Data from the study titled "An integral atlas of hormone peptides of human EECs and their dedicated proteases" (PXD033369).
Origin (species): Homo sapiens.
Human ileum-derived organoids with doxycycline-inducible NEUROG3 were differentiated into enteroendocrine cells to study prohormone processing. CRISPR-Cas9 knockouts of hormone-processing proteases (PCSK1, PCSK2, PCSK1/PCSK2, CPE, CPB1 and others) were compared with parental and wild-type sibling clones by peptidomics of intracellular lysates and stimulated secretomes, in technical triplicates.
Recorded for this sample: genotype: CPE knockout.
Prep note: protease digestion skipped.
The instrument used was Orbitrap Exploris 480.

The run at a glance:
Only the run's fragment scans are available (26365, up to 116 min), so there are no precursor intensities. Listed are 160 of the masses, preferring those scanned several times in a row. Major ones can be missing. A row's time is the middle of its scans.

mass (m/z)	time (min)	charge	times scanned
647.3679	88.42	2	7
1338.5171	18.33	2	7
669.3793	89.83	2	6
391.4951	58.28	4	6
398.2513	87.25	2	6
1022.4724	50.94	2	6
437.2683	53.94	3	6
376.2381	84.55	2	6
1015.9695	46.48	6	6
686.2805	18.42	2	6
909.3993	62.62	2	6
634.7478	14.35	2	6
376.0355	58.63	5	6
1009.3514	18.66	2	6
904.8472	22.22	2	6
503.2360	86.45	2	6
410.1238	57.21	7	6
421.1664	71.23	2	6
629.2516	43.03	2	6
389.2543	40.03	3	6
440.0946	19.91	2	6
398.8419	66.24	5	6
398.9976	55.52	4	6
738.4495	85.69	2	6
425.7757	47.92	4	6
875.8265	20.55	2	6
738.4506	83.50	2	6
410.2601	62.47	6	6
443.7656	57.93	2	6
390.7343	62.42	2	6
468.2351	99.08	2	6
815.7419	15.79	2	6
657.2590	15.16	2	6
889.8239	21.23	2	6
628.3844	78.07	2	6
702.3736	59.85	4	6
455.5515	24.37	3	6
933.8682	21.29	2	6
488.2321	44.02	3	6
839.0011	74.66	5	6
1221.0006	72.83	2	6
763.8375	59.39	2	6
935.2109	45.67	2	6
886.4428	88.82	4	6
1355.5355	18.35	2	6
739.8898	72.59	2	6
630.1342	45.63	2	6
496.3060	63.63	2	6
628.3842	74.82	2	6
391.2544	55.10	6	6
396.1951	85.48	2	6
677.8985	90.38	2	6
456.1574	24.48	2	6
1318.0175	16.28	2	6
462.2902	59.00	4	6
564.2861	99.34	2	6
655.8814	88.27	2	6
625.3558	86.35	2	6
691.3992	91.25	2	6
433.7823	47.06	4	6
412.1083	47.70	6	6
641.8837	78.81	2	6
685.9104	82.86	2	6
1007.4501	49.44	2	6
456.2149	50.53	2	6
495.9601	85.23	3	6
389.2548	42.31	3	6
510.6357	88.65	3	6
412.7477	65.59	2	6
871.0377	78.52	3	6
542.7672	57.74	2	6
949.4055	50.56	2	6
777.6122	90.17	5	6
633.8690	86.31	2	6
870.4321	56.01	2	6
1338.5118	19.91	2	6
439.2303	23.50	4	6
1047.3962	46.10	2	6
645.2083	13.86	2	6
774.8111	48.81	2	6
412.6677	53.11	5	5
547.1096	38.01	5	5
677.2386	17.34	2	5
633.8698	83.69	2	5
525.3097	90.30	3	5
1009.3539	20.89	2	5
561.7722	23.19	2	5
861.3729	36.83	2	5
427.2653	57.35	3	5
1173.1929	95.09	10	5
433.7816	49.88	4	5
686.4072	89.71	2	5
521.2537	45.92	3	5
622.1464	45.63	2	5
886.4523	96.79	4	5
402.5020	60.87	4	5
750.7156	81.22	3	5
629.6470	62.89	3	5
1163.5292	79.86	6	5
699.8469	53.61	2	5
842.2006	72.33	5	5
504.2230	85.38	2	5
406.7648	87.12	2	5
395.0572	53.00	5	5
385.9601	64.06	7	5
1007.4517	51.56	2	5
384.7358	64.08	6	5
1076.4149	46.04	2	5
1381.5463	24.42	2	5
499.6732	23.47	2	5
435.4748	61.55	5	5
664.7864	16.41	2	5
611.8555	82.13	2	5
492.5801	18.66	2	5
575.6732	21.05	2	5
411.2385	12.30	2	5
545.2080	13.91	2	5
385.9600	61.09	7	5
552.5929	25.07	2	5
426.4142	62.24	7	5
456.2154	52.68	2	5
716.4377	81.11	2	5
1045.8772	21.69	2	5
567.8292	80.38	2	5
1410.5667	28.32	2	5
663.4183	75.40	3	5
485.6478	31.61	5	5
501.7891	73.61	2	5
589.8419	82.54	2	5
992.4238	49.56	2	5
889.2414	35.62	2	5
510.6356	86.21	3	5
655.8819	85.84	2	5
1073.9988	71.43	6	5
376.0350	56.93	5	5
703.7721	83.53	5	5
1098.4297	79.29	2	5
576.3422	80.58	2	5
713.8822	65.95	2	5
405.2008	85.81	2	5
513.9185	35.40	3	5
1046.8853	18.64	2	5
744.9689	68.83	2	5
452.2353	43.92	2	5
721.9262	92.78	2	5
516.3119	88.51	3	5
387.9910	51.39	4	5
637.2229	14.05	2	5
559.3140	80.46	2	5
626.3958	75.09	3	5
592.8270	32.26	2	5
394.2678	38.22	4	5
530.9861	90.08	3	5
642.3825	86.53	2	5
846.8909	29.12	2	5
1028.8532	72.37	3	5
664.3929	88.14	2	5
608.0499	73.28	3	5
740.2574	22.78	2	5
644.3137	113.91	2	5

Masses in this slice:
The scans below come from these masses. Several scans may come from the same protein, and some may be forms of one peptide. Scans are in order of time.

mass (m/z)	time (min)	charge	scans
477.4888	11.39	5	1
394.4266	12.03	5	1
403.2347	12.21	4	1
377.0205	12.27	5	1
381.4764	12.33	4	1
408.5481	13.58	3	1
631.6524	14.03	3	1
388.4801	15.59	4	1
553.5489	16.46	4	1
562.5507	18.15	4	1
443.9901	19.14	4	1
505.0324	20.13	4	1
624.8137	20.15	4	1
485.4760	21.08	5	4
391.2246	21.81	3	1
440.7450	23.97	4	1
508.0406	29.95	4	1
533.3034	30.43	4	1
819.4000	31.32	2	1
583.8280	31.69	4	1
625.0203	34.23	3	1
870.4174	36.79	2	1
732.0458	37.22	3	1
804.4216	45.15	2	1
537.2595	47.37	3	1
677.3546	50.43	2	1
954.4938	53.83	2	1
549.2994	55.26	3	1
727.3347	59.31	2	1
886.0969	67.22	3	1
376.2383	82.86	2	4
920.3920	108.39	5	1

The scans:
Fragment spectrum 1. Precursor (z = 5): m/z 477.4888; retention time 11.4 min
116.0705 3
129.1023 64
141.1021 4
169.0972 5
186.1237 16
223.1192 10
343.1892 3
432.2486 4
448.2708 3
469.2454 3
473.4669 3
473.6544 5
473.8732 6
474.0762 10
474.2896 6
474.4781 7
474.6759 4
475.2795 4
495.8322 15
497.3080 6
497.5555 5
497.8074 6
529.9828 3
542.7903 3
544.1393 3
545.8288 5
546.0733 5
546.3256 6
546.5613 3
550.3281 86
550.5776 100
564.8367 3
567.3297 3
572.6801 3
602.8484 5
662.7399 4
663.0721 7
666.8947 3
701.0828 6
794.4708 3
Interpretation: GKPDAAKKGVVKAEKSKKKKEE 90%
Protein: High mobility group protein B1 (HMGB1, P09429)
Fragment assignments:
  186.1237 b2+
  474.0762 parent-NH3^5
  663.0721 y18+++ iso1
  701.0828 y19+++
  602.8484 y10++
  169.0972 b2-NH3+
  662.7399 y18+++
  567.3297 y9++
  572.6801 y15+++
  666.8947 y11++
  529.9828 y14+++
  469.2454 b5+
  794.4708 y14++

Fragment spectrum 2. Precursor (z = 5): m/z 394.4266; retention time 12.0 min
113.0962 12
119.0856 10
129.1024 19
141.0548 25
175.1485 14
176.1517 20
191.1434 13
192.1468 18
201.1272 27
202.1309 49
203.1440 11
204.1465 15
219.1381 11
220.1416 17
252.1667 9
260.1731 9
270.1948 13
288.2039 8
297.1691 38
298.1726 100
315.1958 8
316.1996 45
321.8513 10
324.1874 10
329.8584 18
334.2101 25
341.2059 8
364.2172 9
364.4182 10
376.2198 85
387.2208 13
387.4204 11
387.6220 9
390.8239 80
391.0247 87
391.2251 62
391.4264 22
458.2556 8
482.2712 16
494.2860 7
Interpretation: ETKKKFKDPNAPKRPPS 60%
Protein: High mobility group protein B1 (HMGB1, P09429) (or a close relative), if the peptide is right
Fragment assignments:
  391.0247 parent-NH3^5
  390.8239 parent-H2O^5
  391.2251 parent-NH3^5 iso1
  391.4264 parent-NH3^5 iso2
  482.2712 y9++
  321.8513 y9+++
  341.2059 y6++
  494.2860 b8-H2O++

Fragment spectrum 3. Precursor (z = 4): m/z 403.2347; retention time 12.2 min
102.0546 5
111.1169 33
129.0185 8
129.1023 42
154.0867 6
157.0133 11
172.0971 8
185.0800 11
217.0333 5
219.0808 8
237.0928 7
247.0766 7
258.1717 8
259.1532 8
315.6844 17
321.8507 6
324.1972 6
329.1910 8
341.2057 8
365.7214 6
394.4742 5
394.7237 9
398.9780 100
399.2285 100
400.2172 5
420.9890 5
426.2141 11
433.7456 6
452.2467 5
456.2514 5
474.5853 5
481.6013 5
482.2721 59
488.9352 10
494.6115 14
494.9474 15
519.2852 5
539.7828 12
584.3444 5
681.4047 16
Interpretation: KKFKDPNAPKRPPS 99%
Protein: High mobility group protein B1 (HMGB1, P09429) (or a close relative)
Fragment assignments:
  399.2285 parent-NH3++++ iso1
  398.9780 parent-NH3++++
  482.2721 y9++
  129.1023 b2++
  315.6844 b5-NH3++
  681.4047 y6+
  494.9474 y13+++ iso1
  494.6115 y13+++
  539.7828 y10++
  341.2057 y6++
  258.1717 b4-NH3++
  321.8507 y9+++
  433.7456 y8++
  324.1972 b5++
  456.2514 y4+

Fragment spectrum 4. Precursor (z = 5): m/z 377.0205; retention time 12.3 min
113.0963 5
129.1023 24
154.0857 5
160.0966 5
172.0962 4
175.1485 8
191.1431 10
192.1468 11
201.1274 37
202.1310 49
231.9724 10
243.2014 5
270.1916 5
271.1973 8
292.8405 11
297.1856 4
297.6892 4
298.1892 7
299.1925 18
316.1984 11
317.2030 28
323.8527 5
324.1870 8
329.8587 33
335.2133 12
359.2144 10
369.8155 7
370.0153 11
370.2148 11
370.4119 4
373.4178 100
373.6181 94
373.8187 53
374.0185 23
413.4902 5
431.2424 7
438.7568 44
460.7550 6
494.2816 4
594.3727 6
Interpretation: ETKKKFKDPNAPKRPP 60%
Protein: High mobility group protein B1 (HMGB1, P09429) (or a close relative), if the peptide is right
Fragment assignments:
  373.4178 parent-H2O^5
  373.6181 parent-NH3^5
  373.8187 parent-NH3^5 iso1
  438.7568 y8++
  374.0185 parent-NH3^5 iso2
  299.1925 b5-H2O++
  292.8405 y8+++
  594.3727 y5+
  297.6892 y5++
  494.2816 b8-H2O++

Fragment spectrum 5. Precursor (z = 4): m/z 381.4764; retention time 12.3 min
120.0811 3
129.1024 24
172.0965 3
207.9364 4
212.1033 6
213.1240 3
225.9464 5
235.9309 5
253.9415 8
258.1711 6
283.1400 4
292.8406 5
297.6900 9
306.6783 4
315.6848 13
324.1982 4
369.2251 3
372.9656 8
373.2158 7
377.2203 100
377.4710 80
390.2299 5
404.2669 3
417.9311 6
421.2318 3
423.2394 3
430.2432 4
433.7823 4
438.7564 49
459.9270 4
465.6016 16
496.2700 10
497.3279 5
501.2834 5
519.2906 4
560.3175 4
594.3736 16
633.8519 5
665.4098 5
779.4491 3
Against scan 3, this peptide measures about 87.03 Da lighter. Recurring here: that scan's b2++ and b5++. Shifted by that mass, divided by the ion's charge: scan 3's y4+ to 369.2251 (y3+ here), y6+ to 594.3736 (y5+ here), y6++ to 297.6900 (y5++ here), y8++ to 390.2299 (y7++ here), y9++ to 438.7564 (y8++ here).
Interpretation: KKFKDPNAPKRPP 99%
Protein: High mobility group protein B1 (HMGB1, P09429) (or a close relative)
Fragment assignments:
  377.2203 parent-NH3++++
  377.4710 parent-NH3++++ iso1
  438.7564 y8++
  129.1024 b2++
  594.3736 y5+
  465.6016 y12+++
  315.6848 b5-NH3++
  496.2700 y9++
  297.6900 y5++
  258.1711 b4-NH3++
  212.1033 internal-PN
  665.4098 y6+
  633.8519 y11++
  292.8406 y8+++
  390.2299 y7++
  324.1982 b5++
  560.3175 y10++
  430.2432 y8-NH3++
  283.1400 internal-PNA
  519.2906 internal-KFKD
  404.2669 b3+
  369.2251 y3+
  213.1240 y2+
  421.2318 b7-NH3++
  120.0811 imm. F
  779.4491 y7+

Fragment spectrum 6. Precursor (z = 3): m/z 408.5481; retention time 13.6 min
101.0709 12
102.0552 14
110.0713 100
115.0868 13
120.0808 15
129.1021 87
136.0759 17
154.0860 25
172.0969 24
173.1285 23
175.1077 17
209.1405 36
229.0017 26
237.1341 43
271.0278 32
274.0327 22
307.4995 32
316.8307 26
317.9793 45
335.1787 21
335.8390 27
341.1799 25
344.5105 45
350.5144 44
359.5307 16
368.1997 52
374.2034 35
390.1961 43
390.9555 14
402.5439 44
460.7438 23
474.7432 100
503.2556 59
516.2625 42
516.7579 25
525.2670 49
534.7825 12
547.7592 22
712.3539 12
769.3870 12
Interpretation: HVASPRYHTVG 90%
Protein: Neuropeptide W (NPW, Q8N729)
Fragment assignments:
  474.7432 b8++
  110.0713 imm. H
  525.2670 b9++
  402.5439 parent-H2O+++
  237.1341 b2+
  516.2625 b9-H2O++
  209.1405 a2+
  516.7579 b9-NH3++
  175.1077 y2+
  136.0759 imm. Y
  534.7825 y10-H2O++

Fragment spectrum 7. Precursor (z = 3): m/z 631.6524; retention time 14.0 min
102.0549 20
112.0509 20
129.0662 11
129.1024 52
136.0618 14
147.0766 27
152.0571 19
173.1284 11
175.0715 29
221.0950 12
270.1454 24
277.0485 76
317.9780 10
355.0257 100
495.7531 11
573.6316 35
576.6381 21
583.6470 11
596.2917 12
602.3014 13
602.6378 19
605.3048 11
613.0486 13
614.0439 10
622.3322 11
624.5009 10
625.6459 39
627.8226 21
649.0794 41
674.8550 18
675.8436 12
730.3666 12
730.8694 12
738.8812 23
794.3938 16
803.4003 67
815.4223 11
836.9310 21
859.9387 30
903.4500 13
Interpretation: SSIEQKTEGAEKKQQMA 90%
Protein: 14-3-3 protein zeta/delta (YWHAZ, P63104)
Fragment assignments:
  803.4003 y14++
  625.6459 parent-H2O+++
  573.6316 y15+++
  859.9387 y15++
  175.0715 b2+
  147.0766 a2+
  270.1454 b3-H2O+
  738.8812 y13++
  836.9310 b15++
  102.0549 imm. E
  602.6378 y16+++
  674.8550 y12++
  794.3938 y14-H2O++
  903.4500 b8+
  730.8694 y13-NH3++ iso1
  221.0950 y2+
  730.3666 y13-NH3++
  605.3048 y5+
  495.7531 y9++

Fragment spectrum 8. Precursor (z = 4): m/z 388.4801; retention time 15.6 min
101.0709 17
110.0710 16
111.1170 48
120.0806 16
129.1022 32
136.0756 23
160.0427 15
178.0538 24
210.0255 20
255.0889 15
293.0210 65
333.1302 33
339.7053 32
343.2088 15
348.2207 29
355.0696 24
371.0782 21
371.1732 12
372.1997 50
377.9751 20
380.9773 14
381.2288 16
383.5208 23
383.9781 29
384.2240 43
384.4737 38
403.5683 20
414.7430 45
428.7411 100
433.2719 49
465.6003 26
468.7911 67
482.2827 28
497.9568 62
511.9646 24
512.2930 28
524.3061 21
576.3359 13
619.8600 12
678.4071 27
Interpretation: RRSSQAGIPVRAPR 99%
Protein: Neuropeptide W (NPW, Q8N729)
Fragment assignments:
  428.7411 b8++
  468.7911 y9++
  372.1997 b7++
  433.2719 y8++
  384.2240 parent-NH3++++
  384.4737 parent-NH3++++ iso1
  339.7053 y6-NH3++
  383.9781 parent-H2O++++
  348.2207 y6++
  482.2827 y4-NH3+
  678.4071 y6-NH3+
  465.6003 y13+++
  524.3061 y10-NH3++
  403.5683 b11+++
  101.0709 imm. Q
  343.2088 y3+
  576.3359 y11++

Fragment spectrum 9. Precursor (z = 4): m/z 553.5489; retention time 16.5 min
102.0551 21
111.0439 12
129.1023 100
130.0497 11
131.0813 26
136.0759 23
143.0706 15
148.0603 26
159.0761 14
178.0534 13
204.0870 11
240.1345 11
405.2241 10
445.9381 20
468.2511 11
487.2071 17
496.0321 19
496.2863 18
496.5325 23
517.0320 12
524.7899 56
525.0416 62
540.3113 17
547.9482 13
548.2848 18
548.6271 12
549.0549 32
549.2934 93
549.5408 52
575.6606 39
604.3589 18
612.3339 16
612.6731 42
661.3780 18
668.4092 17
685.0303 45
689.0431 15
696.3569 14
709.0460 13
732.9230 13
Interpretation: DDKQPYEKKAAKLKEKYE 90%
Protein: High mobility group protein B1 (HMGB1, P09429)
Fragment assignments:
  549.2934 parent-NH3++++
  525.0416 y17++++ iso1
  524.7899 y17++++
  549.5408 parent-NH3++++ iso1
  575.6606 y14+++
  549.0549 parent-H2O++++
  148.0603 y1+
  136.0759 imm. Y
  102.0551 imm. E
  445.9381 y11+++
  496.0321 y16++++
  496.2863 y8-NH3++
  604.3589 y10++
  487.2071 b4+
  540.3113 y9++
  668.4092 y11++
  696.3569 y5+
  732.9230 y12++
  130.0497 y1-H2O+
  468.2511 b12+++
  405.2241 y6++

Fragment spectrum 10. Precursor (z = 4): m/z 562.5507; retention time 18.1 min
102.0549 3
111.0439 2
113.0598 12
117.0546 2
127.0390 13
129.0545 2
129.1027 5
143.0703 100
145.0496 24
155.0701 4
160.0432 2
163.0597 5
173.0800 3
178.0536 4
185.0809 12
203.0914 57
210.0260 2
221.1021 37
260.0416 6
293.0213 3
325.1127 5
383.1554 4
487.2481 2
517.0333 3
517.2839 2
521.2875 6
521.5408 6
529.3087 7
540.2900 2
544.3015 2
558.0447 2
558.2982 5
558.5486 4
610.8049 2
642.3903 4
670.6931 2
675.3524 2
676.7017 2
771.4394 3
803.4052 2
Interpretation: RVVSSIEQKTEGAEKKQQMA 60%
Protein: 14-3-3 protein zeta/delta (YWHAZ, P63104), if the peptide is right
Fragment assignments:
  529.3087 b5+
  558.2982 parent-NH3++++
  642.3903 b6+
  558.5486 parent-NH3++++ iso1
  102.0549 imm. E
  771.4394 b7+
  558.0447 parent-H2O++++
  610.8049 y11++
  487.2481 y9-NH3++
  803.4052 y14++

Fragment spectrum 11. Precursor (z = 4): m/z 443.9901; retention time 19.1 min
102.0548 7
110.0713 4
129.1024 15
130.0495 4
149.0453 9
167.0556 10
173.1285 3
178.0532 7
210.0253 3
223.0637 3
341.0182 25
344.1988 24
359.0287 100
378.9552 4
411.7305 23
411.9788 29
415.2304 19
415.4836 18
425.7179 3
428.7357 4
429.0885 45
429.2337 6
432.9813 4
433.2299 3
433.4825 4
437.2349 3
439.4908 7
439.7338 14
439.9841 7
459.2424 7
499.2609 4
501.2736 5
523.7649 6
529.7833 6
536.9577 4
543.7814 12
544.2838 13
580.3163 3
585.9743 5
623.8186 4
Interpretation: DRVRSLETENRRLE 90%
Protein: Keratin, type I cytoskeletal 18 (KRT18, P05783) (or a close relative)
Fragment assignments:
  344.1988 y5++
  415.2304 y13++++
  415.4836 y13++++ iso1
  439.7338 parent-NH3++++
  544.2838 b9++ iso1
  543.7814 b9++
  459.2424 y7++
  439.4908 parent-H2O++++
  102.0548 imm. E
  439.9841 parent-NH3++++ iso1
  523.7649 y8++
  501.2736 y12+++
  623.8186 y10++
  428.7357 b7++
  130.0495 y1-H2O+

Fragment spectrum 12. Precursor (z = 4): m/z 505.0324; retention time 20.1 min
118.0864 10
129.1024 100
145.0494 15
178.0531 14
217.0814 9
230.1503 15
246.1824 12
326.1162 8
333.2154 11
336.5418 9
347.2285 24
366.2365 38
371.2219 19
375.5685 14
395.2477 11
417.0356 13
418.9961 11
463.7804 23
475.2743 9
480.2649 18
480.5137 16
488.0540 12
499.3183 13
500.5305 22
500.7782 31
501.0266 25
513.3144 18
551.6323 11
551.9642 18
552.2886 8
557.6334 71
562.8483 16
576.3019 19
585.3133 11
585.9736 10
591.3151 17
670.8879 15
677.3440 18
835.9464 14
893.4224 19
Interpretation: TRRIVDGKVVSETNDTKV 99%
Protein: Keratin, type I cytoskeletal 18 (KRT18, P05783) (or a close relative)
Fragment assignments:
  557.6334 b15+++
  500.7782 parent-NH3++++
  501.0266 parent-NH3++++ iso1
  347.2285 y3+
  463.7804 b8++
  500.5305 parent-H2O++++
  893.4224 y8+
  371.2219 b6++
  576.3019 y5+
  677.3440 y6+
  513.3144 b9++
  591.3151 b16+++
  562.8483 b10++
  670.8879 b12++
  230.1503 internal-TK
  375.5685 b10+++
  835.9464 b15++
  246.1824 y2+
  118.0864 y1+
  217.0814 internal-SE

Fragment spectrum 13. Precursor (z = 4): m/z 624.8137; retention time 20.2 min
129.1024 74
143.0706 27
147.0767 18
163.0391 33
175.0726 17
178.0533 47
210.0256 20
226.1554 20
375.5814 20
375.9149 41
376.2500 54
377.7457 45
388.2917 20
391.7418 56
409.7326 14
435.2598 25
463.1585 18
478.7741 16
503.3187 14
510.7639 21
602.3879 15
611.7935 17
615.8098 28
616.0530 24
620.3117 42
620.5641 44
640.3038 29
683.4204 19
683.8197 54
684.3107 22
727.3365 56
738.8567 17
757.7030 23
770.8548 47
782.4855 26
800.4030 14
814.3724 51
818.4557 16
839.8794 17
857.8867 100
Interpretation: PKSKELVSSSSSGSDSDSEVDKKL 99%
Protein: Activated RNA polymerase II transcriptional coactivator p15 (SUB1, P53999)
Fragment assignments:
  857.8867 y17++
  727.3365 y14++
  391.7418 b7++
  683.8197 y13++
  814.3724 y16++
  770.8548 y15++
  620.5641 parent-NH3++++
  620.3117 parent-H2O++++
  640.3038 y12++
  782.4855 b7+
  435.2598 b8++
  757.7030 y22+++
  510.7639 y9++
  388.2917 y3+
  226.1554 b2+
  683.4204 b6+
  147.0767 internal-SS-CO
  738.8567 b15++
  175.0726 internal-SS
  611.7935 y11++
  839.8794 b17++
  478.7741 b9++
  818.4557 y7+
  602.3879 y5+
  503.3187 y4+
  800.4030 y23+++
  409.7326 y7++

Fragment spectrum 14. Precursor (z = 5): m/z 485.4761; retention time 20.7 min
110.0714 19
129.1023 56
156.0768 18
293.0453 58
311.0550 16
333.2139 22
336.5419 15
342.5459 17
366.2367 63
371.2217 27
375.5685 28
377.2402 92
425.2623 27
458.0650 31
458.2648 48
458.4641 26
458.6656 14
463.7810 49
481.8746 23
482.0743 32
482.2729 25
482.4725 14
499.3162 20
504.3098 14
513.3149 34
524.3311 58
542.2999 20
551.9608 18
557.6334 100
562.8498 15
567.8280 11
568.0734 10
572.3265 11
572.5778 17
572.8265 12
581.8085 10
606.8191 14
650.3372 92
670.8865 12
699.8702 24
Relative to scan 12, this peptide measures about 406.24 Da heavier. Recurring here: scan 12's b6++, b8++, b9++, b10++, b10+++, b12++ and b15+++. Moved by the same mass: that scan's y1+ to 524.3311 (y4+ here).
Interpretation: TRRIVDGKVVSETNDTKVLRH 99%
Protein: Keratin, type I cytoskeletal 18 (KRT18, P05783) (or a close relative)
Fragment assignments:
  557.6334 b15+++
  377.2402 y6++
  650.3372 y11++
  524.3311 y4+
  463.7810 b8++
  513.3149 b9++
  482.0743 parent-NH3^5
  375.5685 b10+++
  425.2623 y3+
  371.2217 b6++
  482.2729 parent-NH3^5 iso1
  699.8702 y12++
  481.8746 parent-H2O^5
  542.2999 y9++
  110.0714 imm. H
  156.0768 y1+
  342.5459 b9+++
  562.8498 b10++
  504.3098 b9-H2O++
  606.8191 y10++
  482.4725 parent-NH3^5 iso2
  670.8865 b12++

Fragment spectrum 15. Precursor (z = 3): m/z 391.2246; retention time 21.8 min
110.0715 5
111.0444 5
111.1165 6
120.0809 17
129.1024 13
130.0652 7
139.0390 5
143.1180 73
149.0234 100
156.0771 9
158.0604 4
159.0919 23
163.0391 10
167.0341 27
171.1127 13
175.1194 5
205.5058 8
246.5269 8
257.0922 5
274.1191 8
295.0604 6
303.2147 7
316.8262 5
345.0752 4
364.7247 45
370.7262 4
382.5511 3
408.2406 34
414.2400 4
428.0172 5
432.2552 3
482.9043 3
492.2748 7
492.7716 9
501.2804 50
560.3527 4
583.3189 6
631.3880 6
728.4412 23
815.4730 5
Interpretation: GLWSPAKEKR 99%
Protein: Galanin peptides (GAL, P22466)
Fragment assignments:
  143.1180 a2+
  501.2804 y8++
  364.7247 y6++
  408.2406 y7++
  159.0919 imm. W
  728.4412 y6+
  171.1127 b2+
  492.7716 y8-NH3++
  274.1191 internal-WS
  492.2748 y8-H2O++
  303.2147 y2+
  631.3880 y5+
  175.1194 y1+
  815.4730 y7+
  560.3527 y4+
  432.2552 y3+

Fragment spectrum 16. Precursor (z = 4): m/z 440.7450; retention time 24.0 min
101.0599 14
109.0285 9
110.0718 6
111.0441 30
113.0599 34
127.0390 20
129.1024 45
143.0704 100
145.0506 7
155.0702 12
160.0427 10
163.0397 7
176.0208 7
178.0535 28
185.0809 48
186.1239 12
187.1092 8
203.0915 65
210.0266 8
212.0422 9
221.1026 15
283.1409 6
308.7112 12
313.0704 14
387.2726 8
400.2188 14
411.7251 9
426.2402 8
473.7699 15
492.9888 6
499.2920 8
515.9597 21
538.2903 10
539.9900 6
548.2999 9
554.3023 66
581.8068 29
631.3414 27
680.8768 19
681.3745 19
Interpretation: VDGKVVSETNDTKVLR 99%
Protein: Keratin, type I cytoskeletal 18 (KRT18, P05783) (or a close relative)
Fragment assignments:
  554.3023 y15+++
  581.8068 y10++
  631.3414 y11++
  515.9597 y14+++
  681.3745 y12++ iso1
  680.8768 y12++
  473.7699 y8++
  400.2188 b4+
  308.7112 y5++
  538.2903 y9++
  387.2726 y3+
  499.2920 b5+
  187.1092 a2+

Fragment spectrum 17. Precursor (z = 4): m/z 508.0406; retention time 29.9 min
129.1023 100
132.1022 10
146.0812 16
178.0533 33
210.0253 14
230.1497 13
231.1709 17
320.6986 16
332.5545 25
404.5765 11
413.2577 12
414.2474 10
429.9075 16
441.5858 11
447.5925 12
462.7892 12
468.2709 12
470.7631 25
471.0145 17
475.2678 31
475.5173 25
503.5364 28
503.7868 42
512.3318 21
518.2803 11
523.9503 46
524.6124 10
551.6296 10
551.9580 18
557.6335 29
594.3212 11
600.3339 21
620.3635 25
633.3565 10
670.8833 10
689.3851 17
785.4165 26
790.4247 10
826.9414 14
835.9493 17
Interpretation: RRIVDGKVVSETNDTKVL 99%
Protein: Keratin, type I cytoskeletal 18 (KRT18, P05783) (or a close relative)
Fragment assignments:
  523.9503 b14+++
  503.7868 parent-NH3++++
  557.6335 b15+++
  503.5364 parent-H2O++++
  785.4165 b14++
  620.3635 b11++
  600.3339 b16+++
  512.3318 b9++
  231.1709 y2+
  689.3851 y6+
  835.9493 b15++
  320.6986 b5++
  826.9414 b15-H2O++
  230.1497 internal-TK
  462.7892 b8++
  447.5925 b12+++
  413.2577 b7++
  594.3212 y11-NH3++
  670.8833 b12++
  132.1022 y1+
  790.4247 y7+
  633.3565 b17+++

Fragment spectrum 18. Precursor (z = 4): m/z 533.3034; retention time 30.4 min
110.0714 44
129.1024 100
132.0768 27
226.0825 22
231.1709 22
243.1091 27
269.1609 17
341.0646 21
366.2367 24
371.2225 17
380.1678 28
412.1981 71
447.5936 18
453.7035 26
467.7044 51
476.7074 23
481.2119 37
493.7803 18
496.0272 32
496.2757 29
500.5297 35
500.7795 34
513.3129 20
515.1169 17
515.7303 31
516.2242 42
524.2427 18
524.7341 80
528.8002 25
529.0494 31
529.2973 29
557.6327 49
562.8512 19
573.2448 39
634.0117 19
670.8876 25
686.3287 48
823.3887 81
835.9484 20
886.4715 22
Compared with scan 17, this peptide measures about 101.05 Da heavier. Shared peaks include scan 17's y2+. Moved by the same mass, divided by the ion's charge: that scan's b5++ to 371.2225 (b6++ here), b8++ to 513.3129 (b9++ here), b9++ to 562.8512 (b10++ here), b11++ to 670.8876 (b12++ here), b14++ to 835.9484 (b15++ here).
Interpretation: TRRIVDGKVVSETNDTKVL 90%
Protein: Keratin, type I cytoskeletal 18 (KRT18, P05783) (or a close relative)
Fragment assignments:
  557.6327 b15+++
  529.0494 parent-NH3++++
  529.2973 parent-NH3++++ iso1
  528.8002 parent-H2O++++
  670.8876 b12++
  886.4715 b16++
  231.1709 y2+
  513.3129 b9++
  835.9484 b15++
  562.8512 b10++
  634.0117 b17+++
  447.5936 b12+++
  371.2225 b6++

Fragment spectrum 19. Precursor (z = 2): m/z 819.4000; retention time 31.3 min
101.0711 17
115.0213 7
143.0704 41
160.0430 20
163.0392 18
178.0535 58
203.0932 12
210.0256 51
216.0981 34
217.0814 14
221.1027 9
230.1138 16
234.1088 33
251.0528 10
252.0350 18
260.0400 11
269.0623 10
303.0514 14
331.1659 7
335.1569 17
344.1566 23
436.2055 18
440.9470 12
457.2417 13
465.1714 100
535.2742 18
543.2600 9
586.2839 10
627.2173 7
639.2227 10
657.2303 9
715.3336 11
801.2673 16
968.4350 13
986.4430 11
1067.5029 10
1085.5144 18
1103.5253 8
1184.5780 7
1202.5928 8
Interpretation: SQQIEESTTVVTTQS 99%
Protein: Keratin, type I cytoskeletal 18 (KRT18, P05783) (or a close relative)
Fragment assignments:
  216.0981 b2+
  234.1088 y2+
  344.1566 b3+
  1085.5144 b10-H2O+
  436.2055 y4+
  535.2742 y5+
  335.1569 y3+
  101.0711 imm. Q
  217.0814 y2-NH3+
  457.2417 b4+
  715.3336 b6+
  986.4430 b9-H2O+
  586.2839 b5+
  1103.5253 b10+
  1202.5928 b11+
  1184.5780 b11-H2O+

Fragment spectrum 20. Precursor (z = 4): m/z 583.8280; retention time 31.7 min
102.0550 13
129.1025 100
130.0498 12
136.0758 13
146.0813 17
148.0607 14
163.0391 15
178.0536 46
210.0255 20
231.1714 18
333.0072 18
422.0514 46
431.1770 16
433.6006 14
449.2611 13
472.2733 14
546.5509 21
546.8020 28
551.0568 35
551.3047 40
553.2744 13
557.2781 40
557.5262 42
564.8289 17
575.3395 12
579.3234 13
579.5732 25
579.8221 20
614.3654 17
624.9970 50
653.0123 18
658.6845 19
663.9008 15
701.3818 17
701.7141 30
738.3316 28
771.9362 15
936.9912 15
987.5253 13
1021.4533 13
Relative to scan 18, the neutral mass is about 202.10 Da heavier. The peaks in common include that scan's y2+. Moved by the same mass, divided by the ion's charge: that scan's b6++ to 472.2733 (b8++ here), b9++ to 614.3654 (b11++ here), b10++ to 663.9008 (b12++ here), b12++ to 771.9362 (b14++ here), b15++ to 936.9912 (b17++ here).
Interpretation: TTTRRIVDGKVVSETNDTKVL 90%
Protein: Keratin, type I cytoskeletal 18 (KRT18, P05783) (or a close relative)
Fragment assignments:
  624.9970 b17+++
  701.7141 b19+++ iso1
  579.5732 parent-NH3++++
  579.8221 parent-NH3++++ iso1
  658.6845 b18+++
  231.1714 y2+
  564.8289 b10++
  701.3818 b19+++
  614.3654 b11++
  771.9362 b14++
  936.9912 b17++
  663.9008 b12++
  472.2733 b8++
  987.5253 b18++
  102.0550 imm. E
  579.3234 parent-H2O++++
  575.3395 y5+

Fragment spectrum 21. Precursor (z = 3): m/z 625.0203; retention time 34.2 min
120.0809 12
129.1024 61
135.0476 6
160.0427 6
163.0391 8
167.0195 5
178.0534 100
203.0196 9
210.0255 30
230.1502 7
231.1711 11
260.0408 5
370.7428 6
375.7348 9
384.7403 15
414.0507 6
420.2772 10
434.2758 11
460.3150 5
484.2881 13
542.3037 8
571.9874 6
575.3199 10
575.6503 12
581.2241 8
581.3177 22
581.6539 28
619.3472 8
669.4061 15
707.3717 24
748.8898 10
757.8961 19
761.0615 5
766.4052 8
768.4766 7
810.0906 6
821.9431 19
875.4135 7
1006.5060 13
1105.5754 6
Relative to scan 17, the neutral mass is about 156.09 Da lighter. Shared peaks include scan 17's y2+. Shifted by that mass, divided by the ion's charge: scan 17's b8++ to 384.7403 (b7++ here), b9++ to 434.2758 (b8++ here), b14++ to 707.3717 (b13++ here), b15++ to 757.8961 (b14++ here).
Interpretation: RIVDGKVVSETNDTKVL 99%
Protein: Keratin, type I cytoskeletal 18 (KRT18, P05783) (or a close relative)
Fragment assignments:
  707.3717 b13++
  757.8961 b14++
  821.9431 b15++
  384.7403 b7++
  669.4061 b6+
  1006.5060 y9+
  484.2881 b4+
  434.2758 b8++
  231.1711 y2+
  748.8898 b14-H2O++
  375.7348 b7-H2O++
  619.3472 parent-NH3+++
  768.4766 b7+
  1105.5754 y10+
  460.3150 y4+

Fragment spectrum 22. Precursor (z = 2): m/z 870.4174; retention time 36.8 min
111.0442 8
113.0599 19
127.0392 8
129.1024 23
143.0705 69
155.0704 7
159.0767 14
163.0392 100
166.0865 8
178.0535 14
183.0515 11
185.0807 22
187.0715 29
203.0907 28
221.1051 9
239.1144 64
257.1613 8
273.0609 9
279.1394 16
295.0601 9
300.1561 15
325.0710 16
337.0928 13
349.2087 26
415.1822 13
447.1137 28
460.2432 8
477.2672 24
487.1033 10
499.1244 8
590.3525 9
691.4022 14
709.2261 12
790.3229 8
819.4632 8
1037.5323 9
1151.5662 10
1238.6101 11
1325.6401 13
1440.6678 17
Interpretation: DALDSSNSMQTIQKTT 90%
Protein: Keratin, type I cytoskeletal 18 (KRT18, P05783) (or a close relative)
Fragment assignments:
  187.0715 b2+
  349.2087 y3+
  477.2672 y4+
  1440.6678 y13+
  300.1561 b3+
  691.4022 y6+
  159.0767 a2+
  1325.6401 y12+
  415.1822 b4+
  1238.6101 y11+
  1151.5662 y10+
  590.3525 y5+
  1037.5323 y9+
  460.2432 y4-NH3+
  819.4632 y7+
  790.3229 b8+

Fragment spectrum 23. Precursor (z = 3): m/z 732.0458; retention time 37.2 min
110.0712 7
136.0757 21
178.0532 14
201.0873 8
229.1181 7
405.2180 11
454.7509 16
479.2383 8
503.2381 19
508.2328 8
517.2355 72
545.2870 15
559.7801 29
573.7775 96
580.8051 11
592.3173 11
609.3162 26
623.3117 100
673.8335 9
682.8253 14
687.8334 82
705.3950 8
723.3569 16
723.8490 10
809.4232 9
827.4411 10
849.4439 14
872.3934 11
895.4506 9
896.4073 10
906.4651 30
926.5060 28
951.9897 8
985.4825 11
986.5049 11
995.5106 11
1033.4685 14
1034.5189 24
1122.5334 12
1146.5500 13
Interpretation: ARPVSSAASVYAGAGGSGSRISVS 90%
Protein: Keratin, type I cytoskeletal 18 (KRT18, P05783) (or a close relative)
Fragment assignments:
  906.4651 y10+
  926.5060 b10+
  609.3162 b13++
  1034.5189 y12+
  136.0757 imm. Y
  454.7509 b10-H2O++
  545.2870 b11++
  849.4439 y9+
  995.5106 b22++
  405.2180 b9-H2O++
  986.5049 b22-H2O++
  580.8051 b12++
  827.4411 b9+
  809.4232 b9-H2O+
  895.4506 b20++
  705.3950 y7+
  951.9897 b21++
Probable co-eluting peptide: VNQHLC(+57.02)GSHLVEA/2 at m/z 732.36, with b4+ 479.2383, b5+ 592.3173, y8+ 872.3934, b8+ 896.4073, y9+ 985.4825, b9+ 1033.4685, y10+ 1122.5334, b10+ 1146.5500

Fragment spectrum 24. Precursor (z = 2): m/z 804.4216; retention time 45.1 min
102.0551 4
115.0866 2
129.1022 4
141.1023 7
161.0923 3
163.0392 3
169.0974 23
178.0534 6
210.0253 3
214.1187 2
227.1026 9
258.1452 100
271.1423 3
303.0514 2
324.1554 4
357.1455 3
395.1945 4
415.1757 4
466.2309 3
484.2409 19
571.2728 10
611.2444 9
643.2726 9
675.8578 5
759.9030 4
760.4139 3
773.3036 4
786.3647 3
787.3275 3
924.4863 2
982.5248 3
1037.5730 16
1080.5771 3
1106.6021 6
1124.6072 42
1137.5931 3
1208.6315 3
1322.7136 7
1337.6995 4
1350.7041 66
Interpretation: AAAGPLARDTLSPEPAA 99%
Protein: Neuropeptide W (NPW, Q8N729)
Fragment assignments:
  258.1452 y3+
  1350.7041 b14+
  1124.6072 b12+
  169.0974 internal-PA
  484.2409 y5+
  1037.5730 b11+
  571.2728 y6+
  227.1026 internal-PE
  1322.7136 a14+
  141.1023 internal-PA-CO
  1106.6021 b12-H2O+
  675.8578 b14++
  395.1945 internal-PEPA
  324.1554 internal-PEP
  759.9030 b16++
  102.0551 imm. E
  1337.6995 y13+
  161.0923 y2+
  466.2309 y5-H2O+
  271.1423 b4+
  214.1187 b3+
  924.4863 b10+
  115.0866 a2+

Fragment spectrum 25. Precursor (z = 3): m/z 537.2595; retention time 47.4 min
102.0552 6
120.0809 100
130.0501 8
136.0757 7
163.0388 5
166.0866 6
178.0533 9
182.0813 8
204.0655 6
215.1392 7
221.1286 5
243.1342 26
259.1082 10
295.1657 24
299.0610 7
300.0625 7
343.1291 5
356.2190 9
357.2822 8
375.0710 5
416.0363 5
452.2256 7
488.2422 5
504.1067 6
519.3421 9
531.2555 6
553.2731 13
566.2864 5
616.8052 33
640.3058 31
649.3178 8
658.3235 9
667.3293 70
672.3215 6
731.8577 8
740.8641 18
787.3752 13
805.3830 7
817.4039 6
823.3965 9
Interpretation: (+42.01)-SFTTRSTFSTNYR 99%
Protein: Keratin, type I cytoskeletal 18 (KRT18, P05783) (or a close relative)
Fragment assignments:
  120.0809 imm. F
  667.3293 y11++
  616.8052 y10++
  640.3058 y5+
  740.8641 y12++
  553.2731 y4+
  787.3752 y6+
  259.1082 b2-H2O+
  823.3965 b7+
  658.3235 y11-H2O++
  731.8577 y12-H2O++
  130.0501 b1+
  452.2256 y3+
  805.3830 b7-H2O+
  136.0757 imm. Y
  531.2555 parent-H2O+++
  102.0552 a1+
  566.2864 y9++

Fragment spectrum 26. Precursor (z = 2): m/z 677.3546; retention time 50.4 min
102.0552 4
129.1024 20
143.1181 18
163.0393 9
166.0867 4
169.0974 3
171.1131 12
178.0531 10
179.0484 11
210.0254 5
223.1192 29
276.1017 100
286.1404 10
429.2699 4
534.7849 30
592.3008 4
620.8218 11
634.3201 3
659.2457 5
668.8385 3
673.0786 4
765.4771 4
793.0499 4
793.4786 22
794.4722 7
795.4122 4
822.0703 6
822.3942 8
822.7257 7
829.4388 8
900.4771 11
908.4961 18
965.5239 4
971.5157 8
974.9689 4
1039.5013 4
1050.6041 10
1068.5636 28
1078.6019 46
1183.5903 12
Interpretation: AVDPAANRLGLPC(+57.02) 99%
Protein: Neuropeptide W (NPW, Q8N729)
Fragment assignments:
  276.1017 y2+
  1078.6019 b11+
  534.7849 y10++
  1068.5636 y10+
  908.4961 b9+
  143.1181 a2+
  171.1131 b2+
  1183.5903 y11+
  900.4771 y8+
  179.0484 y1+
  286.1404 b3+
  1050.6041 a11+
  829.4388 y7+
  971.5157 y9+
  795.4122 b8+
  592.3008 y11++
  965.5239 b10+
  169.0974 internal-PA
  668.8385 parent-NH3++

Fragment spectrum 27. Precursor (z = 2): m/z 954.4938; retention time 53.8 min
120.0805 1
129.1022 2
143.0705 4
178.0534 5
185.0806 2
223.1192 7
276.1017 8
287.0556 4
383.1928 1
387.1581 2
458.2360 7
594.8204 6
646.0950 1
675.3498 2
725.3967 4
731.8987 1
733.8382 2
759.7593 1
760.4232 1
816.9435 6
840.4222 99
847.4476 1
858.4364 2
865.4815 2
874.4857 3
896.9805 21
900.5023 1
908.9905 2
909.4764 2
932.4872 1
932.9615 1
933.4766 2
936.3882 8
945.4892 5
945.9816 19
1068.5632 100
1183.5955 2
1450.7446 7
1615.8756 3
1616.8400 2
Against scan 26, the neutral mass is about 554.28 Da heavier. Shared peaks include that scan's y2+, y10+ and y11+. Moved by the same mass: that scan's b2+ to 725.3967 (b7+ here), b3+ to 840.4222 (b8+ here).
Interpretation: DVSRPAVDPAANRLGLPC(+57.02) 99%
Protein: Neuropeptide W (NPW, Q8N729)
Fragment assignments:
  1068.5632 y10+
  840.4222 b8+
  896.9805 y17++
  945.9816 parent-NH3++
  276.1017 y2+
  458.2360 b4+
  1450.7446 y14+
  816.9435 b16++
  945.4892 parent-H2O++
  725.3967 b7+
  1615.8756 b16-NH3+
  675.3498 b13++
  1183.5955 y11+
  865.4815 b17++
  847.4476 y16++
  383.1928 internal-PAVD
  731.8987 b14++

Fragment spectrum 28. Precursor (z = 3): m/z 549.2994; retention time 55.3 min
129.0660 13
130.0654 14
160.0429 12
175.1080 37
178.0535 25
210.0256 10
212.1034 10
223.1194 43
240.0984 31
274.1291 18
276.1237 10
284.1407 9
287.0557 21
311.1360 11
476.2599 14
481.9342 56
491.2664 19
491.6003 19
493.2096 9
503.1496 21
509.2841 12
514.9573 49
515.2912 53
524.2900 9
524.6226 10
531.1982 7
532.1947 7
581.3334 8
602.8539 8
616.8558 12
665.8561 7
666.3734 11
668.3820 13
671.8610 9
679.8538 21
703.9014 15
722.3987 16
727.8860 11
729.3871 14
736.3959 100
Interpretation: (-17.03)-QQATEHRLKPWLVG 90%
Protein: Small integral membrane protein 24 (SMIM24, O75264)
Fragment assignments:
  736.3959 b12++
  175.1080 y2+
  240.0984 b2+
  679.8538 b11++
  703.9014 y12++
  668.3820 y11++
  727.8860 b12-NH3++
  311.1360 b3+
  212.1034 a2+

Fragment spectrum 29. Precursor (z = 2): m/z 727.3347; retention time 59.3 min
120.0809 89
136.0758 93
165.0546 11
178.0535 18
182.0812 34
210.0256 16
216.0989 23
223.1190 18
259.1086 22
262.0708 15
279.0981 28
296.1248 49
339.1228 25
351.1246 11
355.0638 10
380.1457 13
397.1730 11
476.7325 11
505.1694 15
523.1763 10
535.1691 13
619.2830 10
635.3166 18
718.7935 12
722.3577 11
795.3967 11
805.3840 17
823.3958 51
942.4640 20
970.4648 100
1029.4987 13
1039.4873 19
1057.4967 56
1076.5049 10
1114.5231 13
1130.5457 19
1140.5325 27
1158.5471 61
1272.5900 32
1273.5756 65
Compared with scan 25, the neutral mass is about 156.10 Da lighter. Shared peaks include scan 25's b7+. Shifted by that mass: that scan's y3+ to 296.1248 (y2+ here), y4+ to 397.1730 (y3+ here).
Interpretation: (+42.01)-SFTTRSTFSTNY 99%
Protein: Keratin, type I cytoskeletal 18 (KRT18, P05783) (or a close relative)
Fragment assignments:
  970.4648 b8+
  136.0758 imm. Y
  120.0809 imm. F
  1158.5471 b10+
  1057.4967 b9+
  823.3958 b7+
  296.1248 y2+
  182.0812 y1+
  1272.5900 b11+
  279.0981 y2-NH3+
  1140.5325 b10-H2O+
  216.0989 internal-TN
  259.1086 b2-H2O+
  1039.4873 b9-H2O+
  1130.5457 a10+
  635.3166 b5+
  805.3840 b7-H2O+
  380.1457 y3-NH3+
  1029.4987 a9+
  795.3967 a7+
  397.1730 y3+
  476.7325 b8-H2O++
  1076.5049 y9+

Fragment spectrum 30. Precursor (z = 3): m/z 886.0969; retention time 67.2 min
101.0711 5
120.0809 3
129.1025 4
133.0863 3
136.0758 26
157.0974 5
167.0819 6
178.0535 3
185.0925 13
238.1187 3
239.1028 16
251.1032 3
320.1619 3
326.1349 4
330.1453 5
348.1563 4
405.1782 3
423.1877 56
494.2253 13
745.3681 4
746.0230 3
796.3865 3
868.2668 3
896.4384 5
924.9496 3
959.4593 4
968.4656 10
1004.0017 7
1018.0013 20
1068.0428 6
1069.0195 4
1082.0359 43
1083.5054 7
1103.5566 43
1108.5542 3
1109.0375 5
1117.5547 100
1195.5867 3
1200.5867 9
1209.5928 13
Interpretation: (+42.01)-SFTTRSTFSTNYRSLGSVQAPSYG 90%
Protein: Keratin, type I cytoskeletal 18 (KRT18, P05783) (or a close relative)
Fragment assignments:
  1117.5547 b20++
  423.1877 y4+
  1082.0359 b19++
  136.0758 imm. Y
  1018.0013 b18++
  239.1028 y2+
  1209.5928 b22++
  185.0925 internal-PS
  494.2253 y5+
  968.4656 b17++
  1200.5867 b22-H2O++
  167.0819 internal-PS-H2O
  330.1453 internal-PSY-H2O
  896.4384 b15++
  101.0711 imm. Q
  157.0974 internal-PS-CO
  1109.0375 b20-NH3++
  326.1349 y3+
  348.1563 internal-PSY
  959.4593 b17-H2O++
  924.9496 b16++
  251.1032 internal-SY
  120.0809 imm. F
  405.1782 y4-H2O+
  796.3865 b13++
  1108.5542 b20-H2O++

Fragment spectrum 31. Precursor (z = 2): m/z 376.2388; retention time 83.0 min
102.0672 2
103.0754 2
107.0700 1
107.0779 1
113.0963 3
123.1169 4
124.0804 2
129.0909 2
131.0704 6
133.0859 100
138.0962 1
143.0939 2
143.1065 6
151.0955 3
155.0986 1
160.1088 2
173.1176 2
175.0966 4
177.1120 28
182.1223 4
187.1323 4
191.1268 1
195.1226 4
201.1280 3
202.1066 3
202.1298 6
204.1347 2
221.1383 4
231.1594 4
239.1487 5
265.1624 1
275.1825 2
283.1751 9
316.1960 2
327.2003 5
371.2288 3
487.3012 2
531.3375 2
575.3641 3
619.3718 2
Interpretation: unknown

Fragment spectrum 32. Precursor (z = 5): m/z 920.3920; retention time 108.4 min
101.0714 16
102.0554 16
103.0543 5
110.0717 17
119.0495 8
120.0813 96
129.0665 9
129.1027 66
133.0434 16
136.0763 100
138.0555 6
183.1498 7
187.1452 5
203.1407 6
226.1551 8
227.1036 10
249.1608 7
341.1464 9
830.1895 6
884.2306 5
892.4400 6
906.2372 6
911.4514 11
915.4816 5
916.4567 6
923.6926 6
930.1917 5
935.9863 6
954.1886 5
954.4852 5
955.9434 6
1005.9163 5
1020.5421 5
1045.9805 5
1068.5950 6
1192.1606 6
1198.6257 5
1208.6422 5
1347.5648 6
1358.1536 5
Interpretation: no reliable match

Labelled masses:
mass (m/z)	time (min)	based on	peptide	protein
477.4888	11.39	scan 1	GKPDAAKKGVVKAEKSKKKKEE	HMGB1
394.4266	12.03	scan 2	ETKKKFKDPNAPKRPPS (uncertain)	HMGB1 (or a close relative), if the peptide is right
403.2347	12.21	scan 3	KKFKDPNAPKRPPS	HMGB1 (or a close relative)
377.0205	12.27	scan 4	ETKKKFKDPNAPKRPP (uncertain)	HMGB1 (or a close relative), if the peptide is right
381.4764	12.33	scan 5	KKFKDPNAPKRPP	HMGB1 (or a close relative)
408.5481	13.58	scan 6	HVASPRYHTVG	NPW
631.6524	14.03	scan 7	SSIEQKTEGAEKKQQMA	YWHAZ
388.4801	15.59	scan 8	RRSSQAGIPVRAPR	NPW
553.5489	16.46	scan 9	DDKQPYEKKAAKLKEKYE	HMGB1
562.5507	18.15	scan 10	RVVSSIEQKTEGAEKKQQMA (uncertain)	YWHAZ, if the peptide is right
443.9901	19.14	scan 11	DRVRSLETENRRLE	KRT18 (or a close relative)
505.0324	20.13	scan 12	TRRIVDGKVVSETNDTKV	KRT18 (or a close relative)
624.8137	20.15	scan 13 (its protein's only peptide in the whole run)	PKSKELVSSSSSGSDSDSEVDKKL	SUB1 (rests on one peptide)
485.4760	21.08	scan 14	TRRIVDGKVVSETNDTKVLRH	KRT18 (or a close relative)
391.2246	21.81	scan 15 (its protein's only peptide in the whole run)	GLWSPAKEKR	GAL (rests on one peptide)
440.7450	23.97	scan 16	VDGKVVSETNDTKVLR	KRT18 (or a close relative)
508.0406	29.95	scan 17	RRIVDGKVVSETNDTKVL	KRT18 (or a close relative)
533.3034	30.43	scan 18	TRRIVDGKVVSETNDTKVL	KRT18 (or a close relative)
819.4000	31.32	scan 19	SQQIEESTTVVTTQS	KRT18 (or a close relative)
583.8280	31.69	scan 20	TTTRRIVDGKVVSETNDTKVL	KRT18 (or a close relative)
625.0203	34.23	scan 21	RIVDGKVVSETNDTKVL	KRT18 (or a close relative)
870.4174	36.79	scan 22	DALDSSNSMQTIQKTT	KRT18 (or a close relative)
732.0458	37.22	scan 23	ARPVSSAASVYAGAGGSGSRISVS	KRT18 (or a close relative)
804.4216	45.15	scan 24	AAAGPLARDTLSPEPAA	NPW
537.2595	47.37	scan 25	(+42.01)-SFTTRSTFSTNYR	KRT18 (or a close relative)
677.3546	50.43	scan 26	AVDPAANRLGLPC(+57.02)	NPW
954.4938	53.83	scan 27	DVSRPAVDPAANRLGLPC(+57.02)	NPW
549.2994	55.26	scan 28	(-17.03)-QQATEHRLKPWLVG	SMIM24
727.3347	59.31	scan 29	(+42.01)-SFTTRSTFSTNY	KRT18 (or a close relative)
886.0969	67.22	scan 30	(+42.01)-SFTTRSTFSTNYRSLGSVQAPSYG	KRT18 (or a close relative)
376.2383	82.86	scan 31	unassigned	-
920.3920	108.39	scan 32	unassigned	-

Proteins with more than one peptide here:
- Scans 1, 3, 5 and 9: 4 peptides of High mobility group protein B1 (HMGB1, P09429). These scans cover residues 87-100, 139-156 and 166-187 of its 215 residues. 2 of the peptides could also come from a close relative. Scans 2 and 4 may belong here too.
- Scans 6, 8, 24, 26 and 27: 5 peptides of Neuropeptide W (NPW, Q8N729). These scans cover residues 36-46, 68-84, 103-116 and 142-159 of its 165 residues.
- Scans 11, 12, 14, 16, 17, 18, 19, 20, 21, 22, 23, 25, 29 and 30: 14 peptides of Keratin, type I cytoskeletal 18 (KRT18, P05783). These scans cover residues 2-49, 96-109, 272-286 and 394-430 of its 430 residues.